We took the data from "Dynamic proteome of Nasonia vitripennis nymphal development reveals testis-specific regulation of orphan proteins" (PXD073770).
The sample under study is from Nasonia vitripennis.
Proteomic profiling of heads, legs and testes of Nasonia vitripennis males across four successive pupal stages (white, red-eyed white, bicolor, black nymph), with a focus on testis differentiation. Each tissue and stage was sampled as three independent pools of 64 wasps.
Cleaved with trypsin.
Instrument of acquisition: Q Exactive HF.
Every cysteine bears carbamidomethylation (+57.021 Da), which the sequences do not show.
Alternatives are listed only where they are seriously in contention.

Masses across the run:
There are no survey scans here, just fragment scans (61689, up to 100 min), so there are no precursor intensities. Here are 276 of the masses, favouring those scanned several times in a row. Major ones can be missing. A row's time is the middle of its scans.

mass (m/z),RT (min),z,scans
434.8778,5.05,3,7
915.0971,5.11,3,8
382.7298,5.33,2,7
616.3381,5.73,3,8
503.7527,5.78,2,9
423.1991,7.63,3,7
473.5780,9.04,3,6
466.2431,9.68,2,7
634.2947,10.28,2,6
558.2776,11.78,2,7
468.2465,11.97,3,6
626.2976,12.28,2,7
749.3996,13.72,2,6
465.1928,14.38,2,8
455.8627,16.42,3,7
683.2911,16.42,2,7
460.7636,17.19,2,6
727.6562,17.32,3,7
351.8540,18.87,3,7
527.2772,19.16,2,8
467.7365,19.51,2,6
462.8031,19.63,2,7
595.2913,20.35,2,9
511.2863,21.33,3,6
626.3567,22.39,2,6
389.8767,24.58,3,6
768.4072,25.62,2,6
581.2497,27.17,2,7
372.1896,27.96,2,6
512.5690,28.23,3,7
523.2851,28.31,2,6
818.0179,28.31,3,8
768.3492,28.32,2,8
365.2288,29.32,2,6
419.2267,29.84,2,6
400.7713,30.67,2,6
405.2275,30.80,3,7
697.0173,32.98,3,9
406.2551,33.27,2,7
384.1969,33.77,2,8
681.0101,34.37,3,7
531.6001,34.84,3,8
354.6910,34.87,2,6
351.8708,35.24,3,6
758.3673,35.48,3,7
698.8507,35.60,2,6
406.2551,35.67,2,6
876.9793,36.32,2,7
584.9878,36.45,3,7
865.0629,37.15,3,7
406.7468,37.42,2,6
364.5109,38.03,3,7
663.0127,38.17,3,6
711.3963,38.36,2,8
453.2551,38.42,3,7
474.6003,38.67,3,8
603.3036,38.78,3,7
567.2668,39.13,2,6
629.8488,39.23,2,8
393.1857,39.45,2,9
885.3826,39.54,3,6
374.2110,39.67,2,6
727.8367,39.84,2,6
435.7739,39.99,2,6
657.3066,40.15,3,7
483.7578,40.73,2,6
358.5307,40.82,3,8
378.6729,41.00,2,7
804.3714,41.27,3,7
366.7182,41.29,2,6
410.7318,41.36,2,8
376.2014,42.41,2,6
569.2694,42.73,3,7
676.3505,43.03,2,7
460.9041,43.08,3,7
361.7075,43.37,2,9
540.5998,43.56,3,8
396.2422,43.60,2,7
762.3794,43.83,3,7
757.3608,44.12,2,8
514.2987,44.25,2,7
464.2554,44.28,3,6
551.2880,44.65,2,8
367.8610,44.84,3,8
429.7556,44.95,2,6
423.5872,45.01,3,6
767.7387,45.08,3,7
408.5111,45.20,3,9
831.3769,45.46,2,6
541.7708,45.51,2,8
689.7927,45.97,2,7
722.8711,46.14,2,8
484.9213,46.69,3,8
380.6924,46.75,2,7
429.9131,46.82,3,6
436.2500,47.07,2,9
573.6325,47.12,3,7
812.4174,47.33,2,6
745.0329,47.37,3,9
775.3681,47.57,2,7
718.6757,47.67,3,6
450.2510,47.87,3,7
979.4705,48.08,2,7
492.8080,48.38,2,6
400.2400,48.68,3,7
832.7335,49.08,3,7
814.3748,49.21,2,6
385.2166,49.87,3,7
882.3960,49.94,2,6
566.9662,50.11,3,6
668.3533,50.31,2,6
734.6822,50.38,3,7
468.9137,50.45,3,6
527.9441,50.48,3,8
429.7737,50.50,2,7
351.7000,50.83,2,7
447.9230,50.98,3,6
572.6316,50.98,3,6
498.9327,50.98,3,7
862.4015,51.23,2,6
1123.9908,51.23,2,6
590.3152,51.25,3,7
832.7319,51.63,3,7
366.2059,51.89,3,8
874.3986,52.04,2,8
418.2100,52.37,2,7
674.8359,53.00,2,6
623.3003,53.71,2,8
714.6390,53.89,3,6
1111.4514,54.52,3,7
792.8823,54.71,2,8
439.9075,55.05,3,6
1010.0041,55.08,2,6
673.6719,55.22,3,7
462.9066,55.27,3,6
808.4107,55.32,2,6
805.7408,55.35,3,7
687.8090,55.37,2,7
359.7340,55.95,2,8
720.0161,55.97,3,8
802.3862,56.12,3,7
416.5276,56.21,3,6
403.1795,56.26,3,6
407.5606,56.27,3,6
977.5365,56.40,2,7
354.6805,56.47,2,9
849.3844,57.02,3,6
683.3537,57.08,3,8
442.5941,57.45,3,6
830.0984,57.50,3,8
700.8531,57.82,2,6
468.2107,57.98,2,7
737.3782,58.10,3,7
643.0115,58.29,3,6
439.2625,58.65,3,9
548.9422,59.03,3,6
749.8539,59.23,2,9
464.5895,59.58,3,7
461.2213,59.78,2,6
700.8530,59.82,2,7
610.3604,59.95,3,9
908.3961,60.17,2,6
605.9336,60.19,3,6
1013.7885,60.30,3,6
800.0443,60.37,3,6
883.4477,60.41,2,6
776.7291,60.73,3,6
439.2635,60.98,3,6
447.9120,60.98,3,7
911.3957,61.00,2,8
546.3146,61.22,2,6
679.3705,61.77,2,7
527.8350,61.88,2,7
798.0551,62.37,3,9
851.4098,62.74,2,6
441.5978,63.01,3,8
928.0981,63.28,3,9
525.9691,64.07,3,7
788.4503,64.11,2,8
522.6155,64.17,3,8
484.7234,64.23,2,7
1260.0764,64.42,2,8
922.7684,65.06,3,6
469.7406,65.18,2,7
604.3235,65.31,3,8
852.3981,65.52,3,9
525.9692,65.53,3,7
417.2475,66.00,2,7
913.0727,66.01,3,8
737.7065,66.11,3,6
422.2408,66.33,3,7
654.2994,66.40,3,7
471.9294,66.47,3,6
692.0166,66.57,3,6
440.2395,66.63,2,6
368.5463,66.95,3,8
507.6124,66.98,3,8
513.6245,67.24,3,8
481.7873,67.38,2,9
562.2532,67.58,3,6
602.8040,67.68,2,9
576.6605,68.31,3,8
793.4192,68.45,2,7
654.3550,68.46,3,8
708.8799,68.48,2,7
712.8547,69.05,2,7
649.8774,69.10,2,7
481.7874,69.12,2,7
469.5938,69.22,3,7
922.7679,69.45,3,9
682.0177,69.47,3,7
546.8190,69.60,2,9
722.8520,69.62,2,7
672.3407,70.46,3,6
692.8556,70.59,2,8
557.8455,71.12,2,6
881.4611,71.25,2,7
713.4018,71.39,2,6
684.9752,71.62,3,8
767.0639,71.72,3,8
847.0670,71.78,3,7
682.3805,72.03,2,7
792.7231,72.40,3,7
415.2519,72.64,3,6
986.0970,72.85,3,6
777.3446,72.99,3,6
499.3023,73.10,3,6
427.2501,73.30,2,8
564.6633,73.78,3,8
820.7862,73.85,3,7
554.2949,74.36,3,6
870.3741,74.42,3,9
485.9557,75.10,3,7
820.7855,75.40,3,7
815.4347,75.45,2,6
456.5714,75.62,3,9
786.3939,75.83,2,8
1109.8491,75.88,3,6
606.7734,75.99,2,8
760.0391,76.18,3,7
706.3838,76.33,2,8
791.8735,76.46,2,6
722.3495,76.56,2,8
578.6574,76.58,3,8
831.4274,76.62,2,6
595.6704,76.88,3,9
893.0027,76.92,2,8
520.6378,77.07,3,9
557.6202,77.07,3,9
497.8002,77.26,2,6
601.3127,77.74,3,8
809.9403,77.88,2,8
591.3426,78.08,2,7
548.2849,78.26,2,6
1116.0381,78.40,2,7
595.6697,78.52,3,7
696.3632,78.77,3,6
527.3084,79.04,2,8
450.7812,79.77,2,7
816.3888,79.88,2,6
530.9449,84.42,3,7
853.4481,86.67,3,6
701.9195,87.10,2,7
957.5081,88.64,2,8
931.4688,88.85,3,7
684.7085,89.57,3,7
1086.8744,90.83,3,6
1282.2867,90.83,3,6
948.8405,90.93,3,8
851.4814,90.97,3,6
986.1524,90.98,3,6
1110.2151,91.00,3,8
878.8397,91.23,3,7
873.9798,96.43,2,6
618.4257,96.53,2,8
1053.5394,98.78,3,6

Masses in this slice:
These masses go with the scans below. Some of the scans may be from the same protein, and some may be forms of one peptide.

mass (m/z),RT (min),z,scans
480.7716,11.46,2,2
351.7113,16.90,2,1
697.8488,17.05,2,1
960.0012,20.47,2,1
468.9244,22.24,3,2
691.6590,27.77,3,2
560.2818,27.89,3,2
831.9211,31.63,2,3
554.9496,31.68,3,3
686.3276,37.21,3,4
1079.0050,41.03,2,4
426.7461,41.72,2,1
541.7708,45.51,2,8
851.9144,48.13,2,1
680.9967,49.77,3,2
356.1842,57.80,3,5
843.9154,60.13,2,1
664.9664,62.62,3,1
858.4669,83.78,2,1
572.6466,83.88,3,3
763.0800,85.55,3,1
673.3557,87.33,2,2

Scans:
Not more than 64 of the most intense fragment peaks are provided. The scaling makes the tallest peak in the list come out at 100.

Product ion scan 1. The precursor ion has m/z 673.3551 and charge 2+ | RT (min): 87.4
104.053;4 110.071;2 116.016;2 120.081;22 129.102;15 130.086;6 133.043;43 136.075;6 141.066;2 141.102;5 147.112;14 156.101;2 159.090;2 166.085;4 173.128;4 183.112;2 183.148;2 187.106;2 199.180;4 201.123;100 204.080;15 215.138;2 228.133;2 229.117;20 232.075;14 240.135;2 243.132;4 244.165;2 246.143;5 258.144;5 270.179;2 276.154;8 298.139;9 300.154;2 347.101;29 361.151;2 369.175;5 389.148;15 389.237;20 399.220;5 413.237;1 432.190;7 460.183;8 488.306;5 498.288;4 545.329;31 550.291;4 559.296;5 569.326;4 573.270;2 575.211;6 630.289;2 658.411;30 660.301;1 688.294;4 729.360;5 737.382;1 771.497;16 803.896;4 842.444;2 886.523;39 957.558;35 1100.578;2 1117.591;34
Marked peaks:
m/z 201.123: a(2)
m/z 133.043: immonium C(cam)
m/z 886.523: y(8)
m/z 957.558: y(9)
m/z 1117.591: y(10)
m/z 545.329: y(5)
m/z 658.411: y(6)
m/z 347.101: CAD internal
m/z 389.237: y(3)
m/z 229.117: b(2)
m/z 771.497: y(7)
m/z 204.080: CA-CO internal
m/z 389.148: b(3)
m/z 129.102: y(1)-H2O
m/z 232.075: CA internal
m/z 147.112: y(1)
m/z 276.154: y(2)
m/z 460.183: b(4)
m/z 432.190: a(4)
m/z 575.211: b(5)
m/z 130.086: y(1)-NH3
m/z 488.306: y(4)
m/z 399.220: DILG internal
m/z 258.144: y(2)-H2O
m/z 559.296: y(10)++
m/z 243.132: LE internal
m/z 550.291: y(10)-H2O++
m/z 688.294: b(6)
m/z 215.138: LE-CO internal
m/z 300.154: ADI internal
m/z 270.179: LGV internal
m/z 361.151: a(3)
m/z 413.237: ADIL internal
m/z 660.301: a(6)
Putative peptide: DICADILGVLEK [firm, 99%]
Source protein: 14-3-3 protein epsilon (100114066, A0A7M7H8P9)

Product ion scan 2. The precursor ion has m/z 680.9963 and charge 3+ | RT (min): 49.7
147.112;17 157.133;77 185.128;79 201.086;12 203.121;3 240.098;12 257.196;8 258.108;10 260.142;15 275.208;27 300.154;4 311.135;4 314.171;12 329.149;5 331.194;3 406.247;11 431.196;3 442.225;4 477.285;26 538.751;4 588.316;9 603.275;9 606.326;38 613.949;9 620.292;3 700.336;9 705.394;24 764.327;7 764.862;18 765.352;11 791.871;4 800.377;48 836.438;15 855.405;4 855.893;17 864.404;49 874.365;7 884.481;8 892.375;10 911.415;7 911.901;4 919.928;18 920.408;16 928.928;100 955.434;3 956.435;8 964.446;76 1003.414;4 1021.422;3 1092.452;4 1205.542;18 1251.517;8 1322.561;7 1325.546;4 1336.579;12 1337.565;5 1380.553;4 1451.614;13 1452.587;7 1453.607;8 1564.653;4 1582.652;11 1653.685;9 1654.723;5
Marked peaks:
m/z 928.928: y(15)++
m/z 185.128: b(2)
m/z 157.133: a(2)
m/z 964.446: y(16)++
m/z 864.404: y(14)++
m/z 800.377: y(13)++
m/z 606.326: y(5)
m/z 275.208: y(2)
m/z 477.285: y(4)
m/z 705.394: y(6)
m/z 1205.542: b(10)
m/z 919.928: y(15)-H2O++
m/z 764.862: y(12)++
m/z 855.893: y(14)-NH3++
m/z 147.112: y(1)
m/z 920.408: y(15)-NH3++
m/z 260.142: MK internal
m/z 836.438: y(7)
m/z 240.098: EQ-H2O internal
m/z 201.086: AE internal
m/z 314.171: b(3)
m/z 1336.579: b(11)
m/z 406.247: y(3)
m/z 258.108: EQ internal
m/z 603.275: b(10)++
m/z 588.316: y(5)-H2O
m/z 700.336: y(11)++
m/z 257.196: y(2)-H2O
m/z 855.405: y(14)-H2O++
m/z 300.154: VEA internal
m/z 442.225: b(4)
m/z 538.751: b(9)++
m/z 791.871: y(13)-NH3++
m/z 955.434: y(16)-H2O++
m/z 431.196: MVEA internal
Putative peptide: LAEQAERYDEMVEAMKK [firm, 99%]
Source protein: 14-3-3 protein epsilon (100114066, A0A7M7H8P9)

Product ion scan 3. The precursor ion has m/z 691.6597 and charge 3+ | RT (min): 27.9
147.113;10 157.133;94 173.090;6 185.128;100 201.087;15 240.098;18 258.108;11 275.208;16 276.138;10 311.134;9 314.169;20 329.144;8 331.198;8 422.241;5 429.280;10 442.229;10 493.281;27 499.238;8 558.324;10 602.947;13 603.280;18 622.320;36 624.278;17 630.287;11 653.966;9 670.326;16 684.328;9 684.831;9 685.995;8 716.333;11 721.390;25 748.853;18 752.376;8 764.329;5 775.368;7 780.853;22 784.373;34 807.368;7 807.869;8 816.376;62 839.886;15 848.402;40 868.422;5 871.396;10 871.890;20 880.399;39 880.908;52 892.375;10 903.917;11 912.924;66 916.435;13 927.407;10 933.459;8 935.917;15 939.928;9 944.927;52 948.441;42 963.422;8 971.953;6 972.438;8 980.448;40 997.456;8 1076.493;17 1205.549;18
Compared with scan 2, this peptide measures about 31.99 Da heavier. The peaks in common include that scan's b(2), b(3), b(4), b(10), b(10)++, y(1) and y(2). Moved by the same mass, divided by the ion's charge: that scan's y(7) to 868.422, y(11)++ to 716.333, y(12)++ to 780.853, y(13)++ to 816.376, y(14)++ to 880.399.
Marked peaks:
m/z 185.128: b(2)
m/z 157.133: a(2)
m/z 912.924: y(15)-CH4SO++
m/z 816.376: y(13)++
m/z 944.927: y(15)++
m/z 880.908: y(14)++ isotope
m/z 948.441: y(16)-CH4SO++
m/z 980.448: y(16)++
m/z 848.402: y(14)-CH4SO++
m/z 880.399: y(14)++
m/z 622.320: y(5)
m/z 784.373: y(13)-CH4SO++
m/z 493.281: y(4)
m/z 721.390: y(6)
m/z 780.853: y(12)++
m/z 314.169: b(3)
m/z 871.890: y(14)-NH3++
m/z 240.098: EQ-H2O internal
m/z 748.853: y(12)-CH4SO++
m/z 603.280: b(10)++
m/z 1205.549: b(10)
m/z 1076.493: b(9)
m/z 670.326: parent-CH4SO+++
m/z 275.208: y(2)
m/z 201.087: AE internal
m/z 935.917: y(15)-H2O++
m/z 258.108: EQ internal
m/z 630.287: y(15)+++
m/z 716.333: y(11)++
m/z 147.113: y(1)
m/z 871.396: y(14)-H2O++
m/z 442.229: b(4)
m/z 429.280: y(4)-CH4SO
m/z 558.324: y(5)-CH4SO
m/z 276.138: M[Oxidation]K internal
m/z 311.134: AEQ-H2O internal
m/z 653.966: y(16)+++
m/z 499.238: y(8)++
m/z 329.144: AEQ internal
m/z 997.456: y(8)
m/z 807.869: y(13)-NH3++
m/z 685.995: parent-NH3+++
m/z 807.368: y(13)-H2O++
m/z 173.090: AE-CO internal
m/z 422.241: y(3)
m/z 868.422: y(7)
Putative peptide: LAEQAERYDEM[Oxidation]VEAM[Oxidation]KK [firm, 99%]
Source protein: 14-3-3 protein epsilon (100114066, A0A7M7H8P9)

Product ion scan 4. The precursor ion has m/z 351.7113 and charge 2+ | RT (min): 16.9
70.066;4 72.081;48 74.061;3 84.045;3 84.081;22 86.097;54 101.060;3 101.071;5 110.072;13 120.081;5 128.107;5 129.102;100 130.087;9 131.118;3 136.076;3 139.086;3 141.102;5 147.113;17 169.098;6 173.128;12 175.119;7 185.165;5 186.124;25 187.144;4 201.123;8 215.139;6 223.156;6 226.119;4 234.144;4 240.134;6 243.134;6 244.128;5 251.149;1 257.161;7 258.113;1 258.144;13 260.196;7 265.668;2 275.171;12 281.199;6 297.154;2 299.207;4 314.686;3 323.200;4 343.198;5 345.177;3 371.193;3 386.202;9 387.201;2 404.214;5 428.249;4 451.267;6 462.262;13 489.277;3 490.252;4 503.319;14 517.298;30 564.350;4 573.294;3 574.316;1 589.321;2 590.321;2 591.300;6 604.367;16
Marked peaks:
m/z 129.102: y(1)-H2O
m/z 72.081: immonium V
m/z 517.298: y(5)
m/z 186.124: b(2)
m/z 84.081: immonium K-NH3
m/z 147.113: y(1)
m/z 130.087: y(1)-NH3
m/z 169.098: b(2)-NH3
m/z 343.198: parent-NH3++
m/z 244.128: y(2)-H2O
m/z 226.119: b(3)-NH3
m/z 371.193: GVVD internal
m/z 574.316: y(6)
Putative peptide: KGGVVDK [tentative, 60%]
Source protein: Histone-lysine N-methyltransferase 2C (A0A7M7QXX8), if the peptide is right

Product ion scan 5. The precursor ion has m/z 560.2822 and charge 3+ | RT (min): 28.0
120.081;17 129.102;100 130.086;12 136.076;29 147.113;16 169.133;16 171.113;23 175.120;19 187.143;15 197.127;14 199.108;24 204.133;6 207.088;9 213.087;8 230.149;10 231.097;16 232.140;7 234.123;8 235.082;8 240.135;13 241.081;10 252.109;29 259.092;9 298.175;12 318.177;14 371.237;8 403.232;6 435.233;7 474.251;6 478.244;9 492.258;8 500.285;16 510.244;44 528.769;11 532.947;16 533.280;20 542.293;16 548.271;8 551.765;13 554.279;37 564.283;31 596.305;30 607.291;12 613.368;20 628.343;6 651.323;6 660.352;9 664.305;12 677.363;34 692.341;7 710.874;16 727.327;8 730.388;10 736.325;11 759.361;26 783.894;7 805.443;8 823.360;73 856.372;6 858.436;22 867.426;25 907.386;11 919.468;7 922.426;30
Marked peaks:
m/z 554.279: parent-H2O+++
m/z 677.363: y(5)
m/z 564.283: y(4)
m/z 596.305: y(10)++
m/z 613.368: y(5)-CH4SO
m/z 175.120: y(1)
m/z 710.874: y(12)++
m/z 500.285: y(4)-CH4SO
m/z 231.097: a(2)
m/z 241.081: b(2)-H2O
m/z 660.352: y(11)++
m/z 259.092: b(2)
m/z 371.237: y(3)-CH4SO
m/z 727.327: b(7)-H2O
m/z 435.233: y(3)
m/z 403.232: y(6)++
m/z 474.251: y(12)+++
m/z 856.372: b(8)-H2O
Putative peptide: EETKGAEEKLEM[Oxidation]IR [firm, 99%]
Source protein: 14-3-3 protein epsilon (100114066, A0A7M7H8P9)
Probably mixed in: TPVSEDM[Oxidation]LGR (2+, m/z 560.77): b(2) 199.108, y(2) 232.140, b(3) 298.175, y(4) 492.258, y(6) 736.325, y(7) 823.360, y(8) 922.426

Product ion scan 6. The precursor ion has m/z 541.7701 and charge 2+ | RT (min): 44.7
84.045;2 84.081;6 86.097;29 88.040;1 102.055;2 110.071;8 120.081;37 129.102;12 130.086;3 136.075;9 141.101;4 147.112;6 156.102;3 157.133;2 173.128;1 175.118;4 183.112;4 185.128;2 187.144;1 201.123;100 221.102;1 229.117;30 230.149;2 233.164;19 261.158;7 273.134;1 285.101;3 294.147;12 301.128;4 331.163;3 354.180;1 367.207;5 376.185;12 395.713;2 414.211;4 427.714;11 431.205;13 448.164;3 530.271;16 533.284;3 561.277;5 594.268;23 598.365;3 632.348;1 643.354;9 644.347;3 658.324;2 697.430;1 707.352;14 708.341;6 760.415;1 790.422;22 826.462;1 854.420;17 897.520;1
Marked peaks:
m/z 201.123: a(2)
m/z 120.081: immonium F
m/z 229.117: b(2)
m/z 86.097: immonium L/I
m/z 594.268: y(4)
m/z 790.422: y(6)-CH4SO
m/z 233.164: IF-CO internal
m/z 854.420: y(6)
m/z 530.271: y(4)-CH4SO
m/z 707.352: y(5)
m/z 431.205: y(3)
m/z 294.147: y(2)
m/z 129.102: y(1)-H2O
m/z 376.185: b(3)
m/z 427.714: y(6)++
m/z 643.354: y(5)-CH4SO
m/z 136.075: immonium Y
m/z 110.071: immonium H
m/z 261.158: IF internal
m/z 84.081: immonium K-NH3
m/z 147.112: y(1)
m/z 367.207: y(3)-CH4SO
m/z 561.277: FIYH internal
m/z 301.128: YH internal
m/z 414.211: IYH internal
m/z 130.086: y(1)-NH3
m/z 448.164: YHM[Oxidation] internal
m/z 285.101: HM[Oxidation] internal
m/z 230.149: y(2)-CH4SO
m/z 395.713: y(6)-CH4SO++
m/z 273.134: YH-CO internal
m/z 88.040: a(1)
m/z 354.180: y(5)++
Putative peptide: DIFIYHM[Oxidation]K [firm, 99%]
Source protein: Uncharacterized protein (A0A7M7IX93)

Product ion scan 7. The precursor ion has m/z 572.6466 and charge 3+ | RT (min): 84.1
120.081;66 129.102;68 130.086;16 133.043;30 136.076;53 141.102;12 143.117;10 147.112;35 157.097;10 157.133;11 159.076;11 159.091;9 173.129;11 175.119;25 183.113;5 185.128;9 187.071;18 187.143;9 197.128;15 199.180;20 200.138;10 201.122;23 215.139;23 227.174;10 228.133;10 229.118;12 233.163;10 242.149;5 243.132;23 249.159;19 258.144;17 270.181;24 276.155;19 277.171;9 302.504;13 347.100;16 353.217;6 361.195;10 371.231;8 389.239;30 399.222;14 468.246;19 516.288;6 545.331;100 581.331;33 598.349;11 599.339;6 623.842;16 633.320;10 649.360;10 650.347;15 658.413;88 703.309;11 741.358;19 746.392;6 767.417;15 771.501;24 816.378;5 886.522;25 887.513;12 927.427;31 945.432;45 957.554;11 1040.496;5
Relative to scan 1, this peptide measures about 370.22 Da heavier. Shared peaks include scan 1's y(1), y(2), y(3), y(5), y(6), y(7), y(8) and y(9). Moved by the same mass: that scan's b(2) to 599.339 (b(5) here), b(5) to 945.432 (b(8) here).
Marked peaks:
m/z 545.331: y(5)
m/z 658.413: y(6)
m/z 129.102: y(1)-H2O
m/z 945.432: b(8)
m/z 147.112: y(1)
m/z 581.331: b(5)-H2O
m/z 927.427: b(8)-H2O
m/z 133.043: immonium C(cam)
m/z 389.239: y(3)
m/z 886.522: y(8)
m/z 270.181: LGV internal
m/z 771.501: y(7)
m/z 201.122: DI-CO internal
m/z 243.132: b(2)
m/z 215.139: a(2)
m/z 199.180: IL-CO internal
m/z 741.358: b(6)-H2O
m/z 468.246: b(4)-H2O
m/z 276.155: y(2)
m/z 187.071: AD internal
m/z 258.144: y(2)-H2O
m/z 130.086: y(1)-NH3
m/z 347.100: CAD internal
m/z 399.222: DILG internal
m/z 229.118: DI internal
m/z 957.554: y(9)
m/z 159.076: AD-CO internal
m/z 227.174: IL internal
m/z 157.097: GV internal
m/z 371.231: b(3)
m/z 353.217: b(3)-H2O
m/z 599.339: b(5)
Putative peptide: ELKDICADILGVLEK [firm, 99%]
Source protein: 14-3-3 protein epsilon (100114066, A0A7M7H8P9)

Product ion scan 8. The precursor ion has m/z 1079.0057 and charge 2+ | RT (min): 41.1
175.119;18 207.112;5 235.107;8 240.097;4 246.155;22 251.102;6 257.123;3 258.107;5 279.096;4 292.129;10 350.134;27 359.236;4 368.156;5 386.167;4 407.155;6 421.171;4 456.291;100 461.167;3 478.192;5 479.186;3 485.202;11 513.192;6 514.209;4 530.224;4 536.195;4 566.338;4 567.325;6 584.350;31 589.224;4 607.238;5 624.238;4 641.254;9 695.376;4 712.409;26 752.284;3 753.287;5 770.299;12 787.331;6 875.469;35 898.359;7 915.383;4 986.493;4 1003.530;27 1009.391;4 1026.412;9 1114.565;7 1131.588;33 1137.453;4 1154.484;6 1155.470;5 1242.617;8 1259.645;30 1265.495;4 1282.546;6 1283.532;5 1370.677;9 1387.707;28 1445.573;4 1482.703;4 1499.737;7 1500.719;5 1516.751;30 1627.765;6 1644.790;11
Marked peaks:
m/z 456.291: y(4)
m/z 875.469: y(7)
m/z 1131.588: y(9)
m/z 584.350: y(5)
m/z 1259.645: y(10)
m/z 1516.751: y(12)
m/z 1387.707: y(11)
m/z 350.134: b(3)
m/z 1003.530: y(8)
m/z 712.409: y(6)
m/z 246.155: y(2)
m/z 175.119: y(1)
m/z 770.299: b(6)
m/z 485.202: a(4)
m/z 1644.790: y(13)
m/z 292.129: YQ internal
m/z 1026.412: b(8)
m/z 641.254: b(5)
m/z 1370.677: y(11)-NH3
m/z 235.107: b(2)
m/z 1242.617: y(10)-NH3
m/z 1114.565: y(9)-NH3
m/z 1499.737: y(12)-NH3
m/z 898.359: b(7)
m/z 251.102: DY-CO internal
m/z 567.325: y(5)-NH3
m/z 407.155: DYQ internal
m/z 1154.484: b(9)
m/z 513.192: b(4)
m/z 1627.765: y(13)-NH3
m/z 368.156: QEQ-H2O internal
m/z 478.192: ADYQ internal
m/z 258.107: QE internal
m/z 207.112: a(2)
m/z 279.096: DY internal
m/z 695.376: y(6)-NH3
m/z 240.097: QE-H2O internal
m/z 536.195: DYQE internal
m/z 1009.391: b(8)-NH3
m/z 421.171: YQE internal
m/z 1265.495: b(10)-NH3
m/z 359.236: y(3)
m/z 386.167: QEQ internal
m/z 1137.453: b(9)-NH3
m/z 986.493: y(8)-NH3
m/z 752.284: b(6)-H2O
m/z 257.123: QQ internal
Putative peptide: YADYQEQQQQYQQPIAR [good, 90%]
Source protein: Uncharacterized protein (A0A7M7HIP3)

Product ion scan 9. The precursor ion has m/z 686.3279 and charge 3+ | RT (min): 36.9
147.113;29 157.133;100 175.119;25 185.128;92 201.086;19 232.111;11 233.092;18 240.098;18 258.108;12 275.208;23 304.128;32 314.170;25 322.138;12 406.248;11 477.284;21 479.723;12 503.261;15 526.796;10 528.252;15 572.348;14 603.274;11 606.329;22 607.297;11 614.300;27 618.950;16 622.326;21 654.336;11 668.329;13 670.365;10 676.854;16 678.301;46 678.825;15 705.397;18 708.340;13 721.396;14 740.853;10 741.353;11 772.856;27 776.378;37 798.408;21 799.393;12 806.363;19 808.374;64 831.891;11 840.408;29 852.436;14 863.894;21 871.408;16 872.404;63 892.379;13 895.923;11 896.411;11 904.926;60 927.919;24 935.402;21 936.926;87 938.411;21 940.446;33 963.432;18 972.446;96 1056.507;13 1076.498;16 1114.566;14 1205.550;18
Relative to scan 3, the neutral mass is about 16.00 Da lighter. Recurring here: that scan's b(2), b(3), b(9), b(10), b(10)++, y(1) and y(2). Shifted by that mass: that scan's y(3) to 406.248, y(4) to 477.284, y(5) to 606.329, y(6) to 705.397, y(7) to 852.436.
Marked peaks:
m/z 157.133: a(2)
m/z 972.446: y(16)++
m/z 185.128: b(2)
m/z 936.926: y(15)++
m/z 808.374: y(13)++
m/z 872.404: y(14)++
m/z 904.926: y(15)-CH4SO++
m/z 776.378: y(13)-CH4SO++
m/z 940.446: y(16)-CH4SO++
m/z 840.408: y(14)-CH4SO++
m/z 147.113: y(1)
m/z 772.856: y(12)++
m/z 314.170: b(3)
m/z 927.919: y(15)-H2O++
m/z 275.208: y(2)
m/z 606.329: y(5)
m/z 477.284: y(4)
m/z 863.894: y(14)-NH3++
m/z 798.408: b(7)
m/z 201.086: AE internal
m/z 963.432: y(16)-H2O++
m/z 240.098: EQ-H2O internal
m/z 1205.550: b(10)
m/z 705.397: y(6)
m/z 1076.498: b(9)
m/z 852.436: y(7)
m/z 708.340: y(11)++
m/z 258.108: EQ internal
m/z 406.248: y(3)
m/z 741.353: y(12)-CH4SO++ isotope
m/z 603.274: b(10)++
m/z 740.853: y(12)-CH4SO++
Putative peptide: LAEQAERYDEM[Oxidation]VEAMKK [firm, 99%]
Source protein: 14-3-3 protein epsilon (100114066, A0A7M7H8P9)

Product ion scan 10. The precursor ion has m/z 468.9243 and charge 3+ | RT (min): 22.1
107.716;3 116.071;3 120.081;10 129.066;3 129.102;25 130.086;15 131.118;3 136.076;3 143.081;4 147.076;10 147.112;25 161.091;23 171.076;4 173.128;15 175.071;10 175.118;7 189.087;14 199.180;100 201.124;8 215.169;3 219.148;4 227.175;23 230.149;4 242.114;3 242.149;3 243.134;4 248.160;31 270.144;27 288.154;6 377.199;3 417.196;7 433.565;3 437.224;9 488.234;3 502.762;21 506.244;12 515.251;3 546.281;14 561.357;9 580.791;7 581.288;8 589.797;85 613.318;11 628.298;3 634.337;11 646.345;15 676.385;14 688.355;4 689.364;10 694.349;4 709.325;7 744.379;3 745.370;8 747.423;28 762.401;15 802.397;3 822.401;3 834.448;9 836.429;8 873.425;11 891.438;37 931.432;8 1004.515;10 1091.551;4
Marked peaks:
m/z 199.180: a(2)
m/z 589.797: y(10)++
m/z 891.438: y(7)
m/z 248.160: y(2)
m/z 270.144: ISS-H2O internal
m/z 129.102: y(1)-H2O
m/z 147.112: y(1)
m/z 227.175: b(2)
m/z 502.762: y(8)++
m/z 173.128: IS-CO internal
m/z 762.401: y(6)
m/z 646.345: y(11)++
m/z 130.086: y(1)-NH3
m/z 546.281: y(9)++
m/z 506.244: y(4)
m/z 634.337: y(5)
m/z 873.425: y(7)-H2O
m/z 1004.515: y(8)
m/z 175.071: SS internal
m/z 147.076: SS-CO internal
m/z 437.224: y(7)-H2O++
m/z 201.124: IS internal
m/z 745.370: y(6)-NH3
m/z 581.288: y(10)-NH3++
m/z 417.196: SSIE internal
m/z 580.791: y(10)-H2O++
m/z 288.154: ISS internal
m/z 1091.551: y(9)
m/z 230.149: y(2)-H2O
m/z 243.134: IE internal
m/z 488.234: y(4)-H2O
m/z 377.199: y(3)
m/z 116.071: y(2)-NH3++
m/z 744.379: y(6)-H2O
Putative peptide: IISSIEQKEETK [firm, 99%]
Source protein: 14-3-3 protein epsilon (100114066, A0A7M7H8P9)
Probably mixed in: TSADTTLVK (2+, m/z 468.26): b(2) 189.087, y(5) 561.357, y(6) 676.385, y(7) 747.423, y(8) 834.448

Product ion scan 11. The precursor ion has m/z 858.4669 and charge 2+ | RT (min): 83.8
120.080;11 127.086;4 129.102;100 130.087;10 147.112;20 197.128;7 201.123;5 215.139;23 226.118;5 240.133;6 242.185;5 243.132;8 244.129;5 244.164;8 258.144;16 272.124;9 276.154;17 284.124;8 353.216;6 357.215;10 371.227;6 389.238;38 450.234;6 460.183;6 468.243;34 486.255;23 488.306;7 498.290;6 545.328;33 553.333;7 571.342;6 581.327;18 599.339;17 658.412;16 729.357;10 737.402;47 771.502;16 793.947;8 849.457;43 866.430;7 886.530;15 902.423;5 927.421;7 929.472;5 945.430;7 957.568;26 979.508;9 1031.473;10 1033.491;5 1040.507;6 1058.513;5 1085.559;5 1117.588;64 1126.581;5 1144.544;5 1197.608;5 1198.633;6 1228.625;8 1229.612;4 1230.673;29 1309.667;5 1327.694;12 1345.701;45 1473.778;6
The same neutral mass as scan 7, at another charge and at about the same time. Shared peaks include that scan's y(1), y(2), y(3), y(5), y(6), y(7), y(8) and y(9).
Marked peaks:
m/z 129.102: y(1)-H2O
m/z 1117.588: y(10)
m/z 737.402: y(13)++
m/z 1345.701: y(12)
m/z 849.457: parent-H2O++
m/z 389.238: y(3)
m/z 468.243: b(4)-H2O
m/z 545.328: y(5)
m/z 1230.673: y(11)
m/z 957.568: y(9)
m/z 486.255: b(4)
m/z 215.139: a(2)
m/z 147.112: y(1)
m/z 581.327: b(5)-H2O
m/z 599.339: b(5)
m/z 276.154: y(2)
m/z 771.502: y(7)
m/z 658.412: y(6)
m/z 258.144: y(2)-H2O
m/z 886.530: y(8)
m/z 1327.694: b(12)
m/z 130.087: y(1)-NH3
m/z 357.215: LKD internal
m/z 243.132: b(2)
m/z 1228.625: b(11)
m/z 793.947: y(14)++
m/z 945.430: b(8)
m/z 488.306: y(4)
m/z 927.421: b(8)-H2O
m/z 571.342: a(5)
m/z 353.216: b(3)-H2O
m/z 1473.778: y(13)
m/z 371.227: b(3)
m/z 1040.507: b(9)-H2O
m/z 460.183: DICA internal
m/z 1058.513: b(9)
m/z 244.129: KD internal
m/z 1309.667: b(12)-H2O
m/z 242.185: LK internal
Putative peptide: ELKDICADILGVLEK [firm, 99%]
Source protein: 14-3-3 protein epsilon (100114066, A0A7M7H8P9)

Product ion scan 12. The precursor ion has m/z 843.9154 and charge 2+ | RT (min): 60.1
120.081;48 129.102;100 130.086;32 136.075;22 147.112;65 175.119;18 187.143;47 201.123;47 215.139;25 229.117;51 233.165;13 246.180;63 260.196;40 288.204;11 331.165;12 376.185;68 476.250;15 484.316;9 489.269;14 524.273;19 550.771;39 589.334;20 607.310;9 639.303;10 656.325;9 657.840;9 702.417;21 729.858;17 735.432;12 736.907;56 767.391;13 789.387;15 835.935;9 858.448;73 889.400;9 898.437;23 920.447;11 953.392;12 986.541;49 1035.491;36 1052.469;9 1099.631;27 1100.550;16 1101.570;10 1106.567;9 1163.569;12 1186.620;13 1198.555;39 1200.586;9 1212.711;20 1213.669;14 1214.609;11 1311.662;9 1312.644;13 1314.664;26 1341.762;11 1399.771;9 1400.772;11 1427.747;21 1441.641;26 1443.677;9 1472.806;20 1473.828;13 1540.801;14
Compared with scan 6, the neutral mass is about 604.29 Da heavier. Shared peaks include scan 6's b(2), b(3) and y(1). Moved by the same mass, divided by the ion's charge: scan 6's y(2) to 898.437 (y(7) here), y(3) to 1035.491 (y(8) here), y(4) to 1198.555 (y(9) here), y(5) to 1311.662 (y(10) here), y(5)++ to 656.325 (y(10)++ here).
Marked peaks:
m/z 129.102: y(1)-H2O
m/z 376.185: b(3)
m/z 147.112: y(1)
m/z 246.180: y(2)
m/z 229.117: b(2)
m/z 120.081: immonium F
m/z 201.123: a(2)
m/z 1198.555: y(9)
m/z 1035.491: y(8)
m/z 130.086: y(1)-NH3
m/z 1441.641: b(11)
m/z 898.437: y(7)
m/z 136.075: immonium Y
m/z 524.273: y(4)
m/z 729.858: y(11)++
m/z 789.387: b(6)
m/z 489.269: b(4)
m/z 767.391: y(6)
m/z 1163.569: b(9)
m/z 920.447: b(7)
m/z 639.303: y(5)
m/z 656.325: y(10)++
m/z 1311.662: y(10)
Putative peptide: DIFIYHMKDYDVK [firm, 99%]
Source protein: Uncharacterized protein (A0A7M7IX93)
Probably mixed in: AFKELIKPVMNELR (2+, m/z 844.48): y(1) 175.119, y(2) 288.204, b(4) 476.250, b(5) 589.334, b(6) 702.417, y(7) 858.448, y(8) 986.541, y(9) 1099.631, y(10) 1212.711, y(11) 1341.762

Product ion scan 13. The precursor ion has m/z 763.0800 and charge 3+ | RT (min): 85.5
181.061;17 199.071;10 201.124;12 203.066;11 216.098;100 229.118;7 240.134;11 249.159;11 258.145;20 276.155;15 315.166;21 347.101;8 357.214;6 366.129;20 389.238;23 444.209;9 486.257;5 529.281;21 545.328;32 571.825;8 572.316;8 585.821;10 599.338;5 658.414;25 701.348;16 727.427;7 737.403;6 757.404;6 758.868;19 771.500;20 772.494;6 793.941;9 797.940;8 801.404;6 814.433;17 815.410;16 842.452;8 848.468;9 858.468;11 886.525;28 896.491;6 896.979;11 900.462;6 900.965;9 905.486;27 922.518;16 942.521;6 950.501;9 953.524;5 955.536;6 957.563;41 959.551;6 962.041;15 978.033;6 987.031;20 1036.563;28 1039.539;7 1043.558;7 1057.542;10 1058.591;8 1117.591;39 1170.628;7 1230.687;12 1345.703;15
Relative to scan 11, this peptide measures about 571.30 Da heavier. Shared peaks include scan 11's y(7), y(8), y(9), y(10), y(11), y(12), y(13)++ and y(14)++. Moved by the same mass: scan 11's b(2) to 814.433 (b(7) here), b(3) to 942.521 (b(8) here), b(4) to 1057.542 (b(9) here), b(5) to 1170.628 (b(10) here).
Marked peaks:
m/z 216.098: b(2)
m/z 957.563: y(9)
m/z 1117.591: y(10)
m/z 545.328: y(5)
m/z 1036.563: y(18)++
m/z 886.525: y(8)
m/z 658.414: y(6)
m/z 389.238: y(3)
m/z 529.281: b(9)++
m/z 315.166: b(3)
m/z 987.031: y(17)++
m/z 771.500: y(7)
m/z 258.145: y(2)-H2O
m/z 758.868: b(13)++
m/z 814.433: b(7)
m/z 815.410: b(14)++
m/z 922.518: y(16)++
m/z 701.348: b(6)
m/z 276.155: y(2)
m/z 1345.703: y(12)
m/z 201.124: VE-CO internal
m/z 1230.687: y(11)
m/z 858.468: y(15)++
m/z 1057.542: b(9)
m/z 585.821: b(10)++
m/z 199.071: b(2)-NH3
m/z 444.209: b(4)
m/z 793.941: y(14)++
m/z 900.965: b(16)++ isotope
m/z 347.101: CAD internal
m/z 1170.628: b(10)
m/z 229.118: VE internal
m/z 1039.539: b(9)-H2O
m/z 757.404: parent-NH3+++
m/z 900.462: b(16)++
m/z 737.403: y(13)++
m/z 978.033: y(17)-H2O++
m/z 942.521: b(8)
m/z 357.214: VEK internal
m/z 486.257: VEKE internal
Putative peptide: SQVEKELKDICADILGVLEK [firm, 99%]
Source protein: 14-3-3 protein epsilon (100114066, A0A7M7H8P9)

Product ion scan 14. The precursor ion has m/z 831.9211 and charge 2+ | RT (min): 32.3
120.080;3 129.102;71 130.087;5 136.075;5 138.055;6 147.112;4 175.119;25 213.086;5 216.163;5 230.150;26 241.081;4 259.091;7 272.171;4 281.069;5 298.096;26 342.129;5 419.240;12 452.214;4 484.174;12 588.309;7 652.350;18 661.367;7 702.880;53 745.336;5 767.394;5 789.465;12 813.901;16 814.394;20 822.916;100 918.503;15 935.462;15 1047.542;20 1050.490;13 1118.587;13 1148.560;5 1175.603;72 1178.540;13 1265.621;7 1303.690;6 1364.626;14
Relative to scan 5, this peptide measures about 16.00 Da lighter. Recurring here: that scan's b(2) and y(1). Shifted by that mass, divided by the ion's charge: scan 5's y(3) to 419.240, y(5) to 661.367, y(10)++ to 588.309, y(11)++ to 652.350, y(12)++ to 702.880.
Marked peaks:
m/z 822.916: parent-H2O++
m/z 1175.603: y(10)
m/z 702.880: y(12)++
m/z 230.150: TK internal
m/z 175.119: y(1)
m/z 1047.542: y(8)
m/z 652.350: y(11)++
m/z 918.503: y(7)
m/z 1118.587: y(9)
m/z 419.240: y(3)
m/z 789.465: y(6)
m/z 661.367: y(5)
m/z 588.309: y(10)++
m/z 259.091: b(2)
m/z 1303.690: y(11)
m/z 745.336: b(7)
m/z 342.129: b(3)-H2O
m/z 767.394: y(13)++
m/z 241.081: b(2)-H2O
Putative peptide: EETKGAEEKLEMIR [firm, 99%]
Source protein: 14-3-3 protein epsilon (100114066, A0A7M7H8P9)
Probably mixed in: CHWQDQYNNQIR (2+, m/z 831.37): b(2) 298.096, b(3) 484.174, y(7) 935.462, y(8) 1050.490, y(10) 1364.626

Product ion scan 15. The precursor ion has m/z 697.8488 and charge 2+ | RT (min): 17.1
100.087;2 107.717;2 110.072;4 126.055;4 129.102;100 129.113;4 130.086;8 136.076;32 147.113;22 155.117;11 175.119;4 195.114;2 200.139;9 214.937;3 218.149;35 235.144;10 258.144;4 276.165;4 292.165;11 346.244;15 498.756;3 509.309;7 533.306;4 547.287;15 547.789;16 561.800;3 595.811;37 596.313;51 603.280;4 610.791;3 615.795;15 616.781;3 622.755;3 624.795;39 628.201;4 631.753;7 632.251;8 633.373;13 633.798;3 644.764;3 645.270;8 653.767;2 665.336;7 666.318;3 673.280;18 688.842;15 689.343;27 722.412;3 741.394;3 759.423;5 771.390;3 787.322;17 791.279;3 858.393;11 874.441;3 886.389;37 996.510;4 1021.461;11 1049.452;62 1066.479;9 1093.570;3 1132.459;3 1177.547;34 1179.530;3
Marked peaks:
m/z 129.102: y(1)-H2O
m/z 1049.452: b(8)
m/z 624.795: b(10)++
m/z 886.389: b(7)
m/z 218.149: y(2)
m/z 1177.547: b(9)
m/z 136.076: immonium Y
m/z 147.113: y(1)
m/z 673.280: b(5)
m/z 787.322: b(6)
m/z 688.842: parent-H2O++
m/z 346.244: y(3)
m/z 615.795: b(10)-H2O++
m/z 1021.461: a(8)
m/z 292.165: YK internal
m/z 858.393: a(7)
m/z 200.139: y(2)-H2O
m/z 130.086: y(1)-NH3
m/z 509.309: y(4)
m/z 129.113: immonium R
m/z 722.412: y(6)
m/z 561.800: y(9)++
Putative peptide: [Acetyl]-TEREDNVYKAK [firm, 99%]
Source protein: 14-3-3 protein epsilon (100114066, A0A7M7H8P9)

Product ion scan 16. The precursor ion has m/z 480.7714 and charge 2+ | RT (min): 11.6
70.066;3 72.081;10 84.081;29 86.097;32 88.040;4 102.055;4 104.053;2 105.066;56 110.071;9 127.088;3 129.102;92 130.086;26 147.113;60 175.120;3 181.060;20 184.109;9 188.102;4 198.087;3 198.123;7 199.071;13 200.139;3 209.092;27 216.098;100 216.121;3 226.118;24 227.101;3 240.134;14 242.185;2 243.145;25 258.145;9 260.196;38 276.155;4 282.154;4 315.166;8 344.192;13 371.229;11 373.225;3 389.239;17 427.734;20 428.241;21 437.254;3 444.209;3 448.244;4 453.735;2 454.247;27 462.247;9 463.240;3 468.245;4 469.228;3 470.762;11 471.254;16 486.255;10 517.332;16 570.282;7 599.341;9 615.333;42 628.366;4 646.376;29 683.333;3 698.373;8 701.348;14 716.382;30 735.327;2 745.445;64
Against scan 13, this peptide measures about 1326.69 Da lighter. The peaks in common include that scan's b(2), b(3), b(4) and b(6). Moved by the same mass, divided by the ion's charge: that scan's y(18)++ to 373.225 (y(6)++ here).
Marked peaks:
m/z 216.098: b(2)
m/z 129.102: y(1)-H2O
m/z 745.445: y(6)
m/z 147.113: y(1)
m/z 260.196: y(2)
m/z 86.097: immonium L/I
m/z 84.081: immonium K-NH3
m/z 646.376: y(5)
m/z 130.086: y(1)-NH3
m/z 389.239: y(3)
m/z 517.332: y(4)
m/z 701.348: b(6)
m/z 240.134: EK-H2O internal
m/z 199.071: b(2)-NH3
m/z 371.229: y(3)-H2O
m/z 72.081: immonium V
m/z 486.255: VEKE internal
m/z 258.145: EK internal
m/z 315.166: b(3)
m/z 188.102: a(2)
m/z 628.366: y(5)-H2O
m/z 102.055: immonium E
m/z 437.254: y(7)++
m/z 444.209: b(4)
m/z 373.225: y(6)++
m/z 198.087: b(2)-H2O
m/z 683.333: b(6)-H2O
m/z 242.185: y(2)-H2O
Putative peptide: SQVEKELK [firm, 99%]
Source protein: 14-3-3 protein epsilon (100114066, A0A7M7H8P9)

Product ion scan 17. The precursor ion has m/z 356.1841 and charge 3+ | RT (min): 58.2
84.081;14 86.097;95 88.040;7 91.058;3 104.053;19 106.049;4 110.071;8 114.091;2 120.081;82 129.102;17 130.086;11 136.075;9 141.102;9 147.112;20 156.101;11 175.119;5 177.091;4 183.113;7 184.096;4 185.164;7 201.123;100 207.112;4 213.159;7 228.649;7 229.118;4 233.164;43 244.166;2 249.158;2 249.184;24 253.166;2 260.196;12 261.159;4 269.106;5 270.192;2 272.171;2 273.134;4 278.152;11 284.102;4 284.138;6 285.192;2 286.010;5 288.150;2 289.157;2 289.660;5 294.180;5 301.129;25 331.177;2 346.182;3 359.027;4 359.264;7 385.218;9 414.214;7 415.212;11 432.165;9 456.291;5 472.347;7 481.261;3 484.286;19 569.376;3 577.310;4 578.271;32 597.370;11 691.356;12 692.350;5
Against scan 6, this peptide measures about 16.00 Da lighter. Recurring here: that scan's b(2) and y(1). Shifted by that mass, divided by the ion's charge: scan 6's y(2) to 278.152, y(3) to 415.212, y(4) to 578.271, y(5) to 691.356, y(5)++ to 346.182.
Marked peaks:
m/z 201.123: a(2)
m/z 86.097: immonium L/I
m/z 120.081: immonium F
m/z 233.164: IF-CO internal
m/z 578.271: y(4)
m/z 301.129: YH internal
m/z 147.112: y(1)
m/z 104.053: immonium M
m/z 129.102: y(1)-H2O
m/z 84.081: immonium K-NH3
m/z 691.356: y(5)
m/z 415.212: y(3)
m/z 130.086: y(1)-NH3
m/z 278.152: y(2)
m/z 136.075: immonium Y
m/z 110.071: immonium H
m/z 88.040: a(1)
m/z 414.214: IYH internal
m/z 269.106: HM internal
m/z 229.118: b(2)
m/z 261.159: IF internal
m/z 273.134: YH-CO internal
m/z 346.182: y(5)++
Putative peptide: DIFIYHMK [firm, 99%]
Source protein: Uncharacterized protein (A0A7M7IX93)
Probably mixed in: LRDVLLVLK (3+, m/z 356.91): y(2) 260.196, b(2) 270.192, y(3) 359.264, b(3) 385.218, y(4) 472.347, b(4) 484.286, b(5) 597.370

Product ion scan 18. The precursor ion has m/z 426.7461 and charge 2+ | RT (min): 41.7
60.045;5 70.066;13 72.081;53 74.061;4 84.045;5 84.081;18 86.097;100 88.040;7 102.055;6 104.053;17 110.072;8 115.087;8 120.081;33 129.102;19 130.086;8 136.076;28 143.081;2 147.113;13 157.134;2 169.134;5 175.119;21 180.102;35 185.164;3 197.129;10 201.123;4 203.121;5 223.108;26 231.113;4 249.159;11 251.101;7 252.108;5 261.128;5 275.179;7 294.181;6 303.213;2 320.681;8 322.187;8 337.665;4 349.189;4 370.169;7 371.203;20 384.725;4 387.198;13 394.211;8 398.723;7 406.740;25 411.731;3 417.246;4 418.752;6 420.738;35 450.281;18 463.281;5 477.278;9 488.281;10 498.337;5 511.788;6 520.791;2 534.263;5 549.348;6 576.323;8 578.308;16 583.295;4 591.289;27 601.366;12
Marked peaks: no assignments
Putative peptide: no confident match

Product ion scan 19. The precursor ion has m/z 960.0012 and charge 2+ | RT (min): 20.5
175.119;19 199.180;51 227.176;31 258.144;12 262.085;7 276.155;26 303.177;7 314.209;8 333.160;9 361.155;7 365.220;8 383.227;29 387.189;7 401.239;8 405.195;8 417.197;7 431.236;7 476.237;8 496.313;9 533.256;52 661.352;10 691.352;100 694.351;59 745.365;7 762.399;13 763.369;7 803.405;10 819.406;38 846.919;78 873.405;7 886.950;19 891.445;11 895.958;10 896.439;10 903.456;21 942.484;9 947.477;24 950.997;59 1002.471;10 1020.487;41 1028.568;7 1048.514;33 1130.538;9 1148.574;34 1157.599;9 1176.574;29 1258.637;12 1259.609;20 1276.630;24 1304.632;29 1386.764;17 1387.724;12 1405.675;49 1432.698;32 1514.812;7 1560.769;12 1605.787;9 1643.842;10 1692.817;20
Compared with scan 10, the neutral mass is about 514.24 Da heavier. Recurring here: that scan's b(2). Shifted by that mass: that scan's y(1) to 661.352 (y(6) here), y(2) to 762.399 (y(7) here), y(3) to 891.445 (y(8) here), y(4) to 1020.487 (y(9) here), y(5) to 1148.574 (y(10) here).
Marked peaks:
m/z 846.919: y(15)++
m/z 950.997: parent-H2O++
m/z 694.351: y(12)-H2O++
m/z 533.256: y(5)
m/z 199.180: a(2)
m/z 1405.675: y(12)
m/z 1020.487: y(9)
m/z 1148.574: y(10)
m/z 227.176: b(2)
m/z 383.227: b(4)-H2O
m/z 276.155: y(2)
m/z 1276.630: y(11)
m/z 903.456: y(16)++
m/z 1692.817: y(15)
m/z 1259.609: y(11)-NH3
m/z 886.950: b(16)++
m/z 1386.764: b(12)
m/z 762.399: y(7)
m/z 1258.637: b(11)
m/z 258.144: y(2)-H2O
m/z 891.445: y(8)
m/z 803.405: y(14)++
m/z 1643.842: b(15)
m/z 661.352: y(6)
m/z 1002.471: y(9)-H2O
m/z 496.313: b(5)-H2O
m/z 1605.787: y(14)
m/z 1157.599: b(10)
m/z 401.239: b(4)
m/z 314.209: b(3)
m/z 405.195: y(3)
m/z 476.237: y(4)
m/z 417.197: SSIE internal
m/z 745.365: y(7)-NH3
m/z 1514.812: b(14)
m/z 1028.568: b(9)
m/z 387.189: y(3)-H2O
Putative peptide: IISSIEQKEETKGAEEK [firm, 99%]
Source protein: 14-3-3 protein epsilon (100114066, A0A7M7H8P9)
Probably mixed in: M[Oxidation]GGVQQQQTQQPYQQR (2+, m/z 960.95): y(1) 175.119, b(3) 262.085, y(2) 303.177, b(4) 361.155, y(3) 431.236, y(5) 691.352, y(6) 819.406, y(8) 1048.514, y(9) 1176.574, y(10) 1304.632, y(11) 1432.698

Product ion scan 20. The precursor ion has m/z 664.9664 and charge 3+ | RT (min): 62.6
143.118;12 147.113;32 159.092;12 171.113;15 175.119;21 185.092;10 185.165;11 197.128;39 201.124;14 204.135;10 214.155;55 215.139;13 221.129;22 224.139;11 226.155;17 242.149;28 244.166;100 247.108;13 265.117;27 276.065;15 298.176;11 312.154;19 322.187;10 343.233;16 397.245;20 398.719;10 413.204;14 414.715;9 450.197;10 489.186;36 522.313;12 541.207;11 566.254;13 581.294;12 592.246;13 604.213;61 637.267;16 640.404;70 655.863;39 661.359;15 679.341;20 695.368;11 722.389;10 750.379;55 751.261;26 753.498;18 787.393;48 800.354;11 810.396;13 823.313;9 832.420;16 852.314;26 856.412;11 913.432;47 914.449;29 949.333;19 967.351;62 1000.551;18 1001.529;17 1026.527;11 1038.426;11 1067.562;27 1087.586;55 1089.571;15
Marked peaks: no assignments
Putative peptide: unassigned

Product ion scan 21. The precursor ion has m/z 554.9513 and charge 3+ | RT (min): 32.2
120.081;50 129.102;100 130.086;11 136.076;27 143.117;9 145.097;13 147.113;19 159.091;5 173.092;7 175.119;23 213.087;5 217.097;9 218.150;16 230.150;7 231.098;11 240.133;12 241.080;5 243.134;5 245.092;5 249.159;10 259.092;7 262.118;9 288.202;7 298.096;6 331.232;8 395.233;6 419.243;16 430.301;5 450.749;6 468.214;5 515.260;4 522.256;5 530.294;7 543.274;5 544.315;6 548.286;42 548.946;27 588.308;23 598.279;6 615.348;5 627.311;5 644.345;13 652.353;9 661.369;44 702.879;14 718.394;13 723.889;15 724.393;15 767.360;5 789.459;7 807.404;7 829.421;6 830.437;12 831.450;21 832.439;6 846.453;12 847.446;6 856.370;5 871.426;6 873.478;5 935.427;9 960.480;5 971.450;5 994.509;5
The same neutral mass as scan 14, in a different charge state and at about the same time. Recurring here: that scan's b(2), y(1), y(3), y(5), y(6), y(10)++, y(11)++ and y(12)++.
Marked peaks:
m/z 661.369: y(5)
m/z 548.286: y(4)
m/z 548.946: parent-H2O+++
m/z 588.308: y(10)++
m/z 175.119: y(1)
m/z 419.243: y(3)
m/z 702.879: y(12)++
m/z 644.345: y(5)-NH3
m/z 231.098: a(2)
m/z 652.353: y(11)++
m/z 259.092: b(2)
m/z 288.202: y(2)
m/z 789.459: y(6)
m/z 395.233: y(6)++
m/z 450.749: y(7)-H2O++
m/z 598.279: b(6)-H2O
m/z 856.370: b(8)-H2O
m/z 241.080: b(2)-H2O
Putative peptide: EETKGAEEKLEMIR [firm, 99%]
Source protein: 14-3-3 protein epsilon (100114066, A0A7M7H8P9)

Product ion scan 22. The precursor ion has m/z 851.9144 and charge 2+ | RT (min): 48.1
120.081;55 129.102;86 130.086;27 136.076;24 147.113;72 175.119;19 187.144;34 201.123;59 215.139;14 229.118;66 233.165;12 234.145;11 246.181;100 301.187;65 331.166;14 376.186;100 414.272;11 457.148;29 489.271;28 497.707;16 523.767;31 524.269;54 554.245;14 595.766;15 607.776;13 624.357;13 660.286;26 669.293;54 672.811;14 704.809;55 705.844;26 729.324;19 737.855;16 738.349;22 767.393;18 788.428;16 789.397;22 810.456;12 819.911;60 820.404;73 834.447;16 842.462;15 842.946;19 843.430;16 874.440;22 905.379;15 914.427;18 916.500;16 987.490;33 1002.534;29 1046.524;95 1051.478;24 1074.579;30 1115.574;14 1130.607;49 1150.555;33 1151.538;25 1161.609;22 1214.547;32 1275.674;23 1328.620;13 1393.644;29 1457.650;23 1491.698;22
Compared with scan 12, this peptide measures about 16.00 Da heavier. Shared peaks include that scan's b(2), b(3), b(4), b(6), y(1), y(2), y(4) and y(6). Moved by the same mass, divided by the ion's charge: that scan's b(11) to 1457.650, y(7) to 914.427, y(8) to 1051.478, y(9) to 1214.547, y(11)++ to 737.855.
Marked peaks:
m/z 246.181: y(2)
m/z 376.186: b(3)
m/z 129.102: y(1)-H2O
m/z 147.113: y(1)
m/z 229.118: b(2)
m/z 819.911: parent-CH4SO++
m/z 201.123: a(2)
m/z 120.081: immonium F
m/z 524.269: y(4)
m/z 1150.555: y(9)-CH4SO
m/z 987.490: y(8)-CH4SO
m/z 1214.547: y(9)
m/z 1393.644: b(11)-CH4SO
m/z 489.271: b(4)
m/z 130.086: y(1)-NH3
m/z 136.076: immonium Y
m/z 1051.478: y(8)
m/z 1457.650: b(11)
m/z 789.397: b(6)
m/z 729.324: b(11)++
m/z 914.427: y(7)
m/z 767.393: y(6)
m/z 737.855: y(11)++
m/z 607.776: y(9)++
Putative peptide: DIFIYHM[Oxidation]KDYDVK [firm, 99%]
Source protein: Uncharacterized protein (A0A7M7IX93)

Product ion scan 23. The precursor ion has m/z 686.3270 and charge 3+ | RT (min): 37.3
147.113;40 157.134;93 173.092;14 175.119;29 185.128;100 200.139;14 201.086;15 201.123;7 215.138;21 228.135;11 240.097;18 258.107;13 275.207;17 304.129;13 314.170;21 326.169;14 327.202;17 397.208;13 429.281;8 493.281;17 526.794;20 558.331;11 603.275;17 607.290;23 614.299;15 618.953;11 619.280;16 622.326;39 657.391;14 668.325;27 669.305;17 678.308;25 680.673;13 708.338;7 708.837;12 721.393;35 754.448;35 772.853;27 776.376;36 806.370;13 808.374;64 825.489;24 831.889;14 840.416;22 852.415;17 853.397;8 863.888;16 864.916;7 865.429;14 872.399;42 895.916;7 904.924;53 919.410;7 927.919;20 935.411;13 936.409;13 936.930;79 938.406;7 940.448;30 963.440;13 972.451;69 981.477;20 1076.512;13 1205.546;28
The same precursor as scan 9 and at about the same time. A modification may sit on another residue here, which would move the fragments between the two sites. The peaks in common include that scan's y(1), y(2), y(11)++, y(12)++, y(13)++, y(14)++, y(15)++ and y(16)++.
Marked peaks:
m/z 185.128: b(2)
m/z 157.134: a(2)
m/z 936.930: y(15)++
m/z 972.451: y(16)++
m/z 808.374: y(13)++
m/z 904.924: y(15)-CH4SO++
m/z 872.399: y(14)++
m/z 147.113: y(1)
m/z 622.326: y(5)
m/z 776.376: y(13)-CH4SO++
m/z 721.393: y(6)
m/z 940.448: y(16)-CH4SO++
m/z 1205.546: b(10)
m/z 772.853: y(12)++
m/z 314.170: b(3)
m/z 981.477: y(8)
m/z 927.919: y(15)-H2O++
m/z 240.097: EQ-H2O internal
m/z 275.207: y(2)
m/z 603.275: b(10)++
m/z 493.281: y(4)
m/z 863.888: y(14)-NH3++
m/z 201.086: AE internal
m/z 173.092: AE-CO internal
m/z 657.391: y(6)-CH4SO
m/z 963.440: y(16)-H2O++
m/z 258.107: EQ internal
m/z 1076.512: b(9)
m/z 429.281: y(4)-CH4SO
m/z 708.338: y(11)++
Putative peptide: LAEQAERYDEMVEAM[Oxidation]KK [firm, 99%]
Source protein: 14-3-3 protein epsilon (100114066, A0A7M7H8P9)

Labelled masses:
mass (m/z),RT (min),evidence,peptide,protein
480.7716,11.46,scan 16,SQVEKELK,14-3-3 protein epsilon (A0A7M7H8P9)
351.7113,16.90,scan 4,KGGVVDK (uncertain),"Histone-lysine N-methyltransferase 2C (A0A7M7QXX8), if the peptide is right"
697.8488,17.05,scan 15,[Acetyl]-TEREDNVYKAK,14-3-3 protein epsilon (A0A7M7H8P9)
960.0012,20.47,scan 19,IISSIEQKEETKGAEEK,14-3-3 protein epsilon (A0A7M7H8P9)
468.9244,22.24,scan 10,IISSIEQKEETK,14-3-3 protein epsilon (A0A7M7H8P9)
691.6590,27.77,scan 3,LAEQAERYDEM[Oxidation]VEAM[Oxidation]KK,14-3-3 protein epsilon (A0A7M7H8P9)
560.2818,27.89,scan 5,EETKGAEEKLEM[Oxidation]IR,14-3-3 protein epsilon (A0A7M7H8P9)
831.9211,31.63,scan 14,EETKGAEEKLEMIR,14-3-3 protein epsilon (A0A7M7H8P9)
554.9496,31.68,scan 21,EETKGAEEKLEMIR,14-3-3 protein epsilon (A0A7M7H8P9)
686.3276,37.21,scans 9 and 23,LAEQAERYDEMVEAM[Oxidation]KK,14-3-3 protein epsilon (A0A7M7H8P9)
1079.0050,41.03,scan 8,YADYQEQQQQYQQPIAR,Uncharacterized protein (A0A7M7HIP3)
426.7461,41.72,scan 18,no label,-
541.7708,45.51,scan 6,DIFIYHM[Oxidation]K,Uncharacterized protein (A0A7M7IX93)
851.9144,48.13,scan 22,DIFIYHM[Oxidation]KDYDVK,Uncharacterized protein (A0A7M7IX93)
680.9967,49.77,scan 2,LAEQAERYDEMVEAMKK,14-3-3 protein epsilon (A0A7M7H8P9)
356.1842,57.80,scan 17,DIFIYHMK,Uncharacterized protein (A0A7M7IX93)
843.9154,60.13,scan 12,DIFIYHMKDYDVK,Uncharacterized protein (A0A7M7IX93)
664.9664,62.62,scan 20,no label,-
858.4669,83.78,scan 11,ELKDICADILGVLEK,14-3-3 protein epsilon (A0A7M7H8P9)
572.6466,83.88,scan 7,ELKDICADILGVLEK,14-3-3 protein epsilon (A0A7M7H8P9)
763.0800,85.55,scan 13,SQVEKELKDICADILGVLEK,14-3-3 protein epsilon (A0A7M7H8P9)
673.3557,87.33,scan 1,DICADILGVLEK,14-3-3 protein epsilon (A0A7M7H8P9)

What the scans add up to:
- Scans 1, 2, 3, 5, 7, 9, 10, 11, 13, 14, 15, 16, 19, 21 and 23: 9 peptides of 14-3-3 protein epsilon (100114066, A0A7M7H8P9). These scans cover residues 2-29, 62-83 and 87-106 of its 261 residues.
- Scans 6, 12, 17 and 22: 2 peptides of Uncharacterized protein (A0A7M7IX93). These scans cover residues 681-693 of its 698 residues.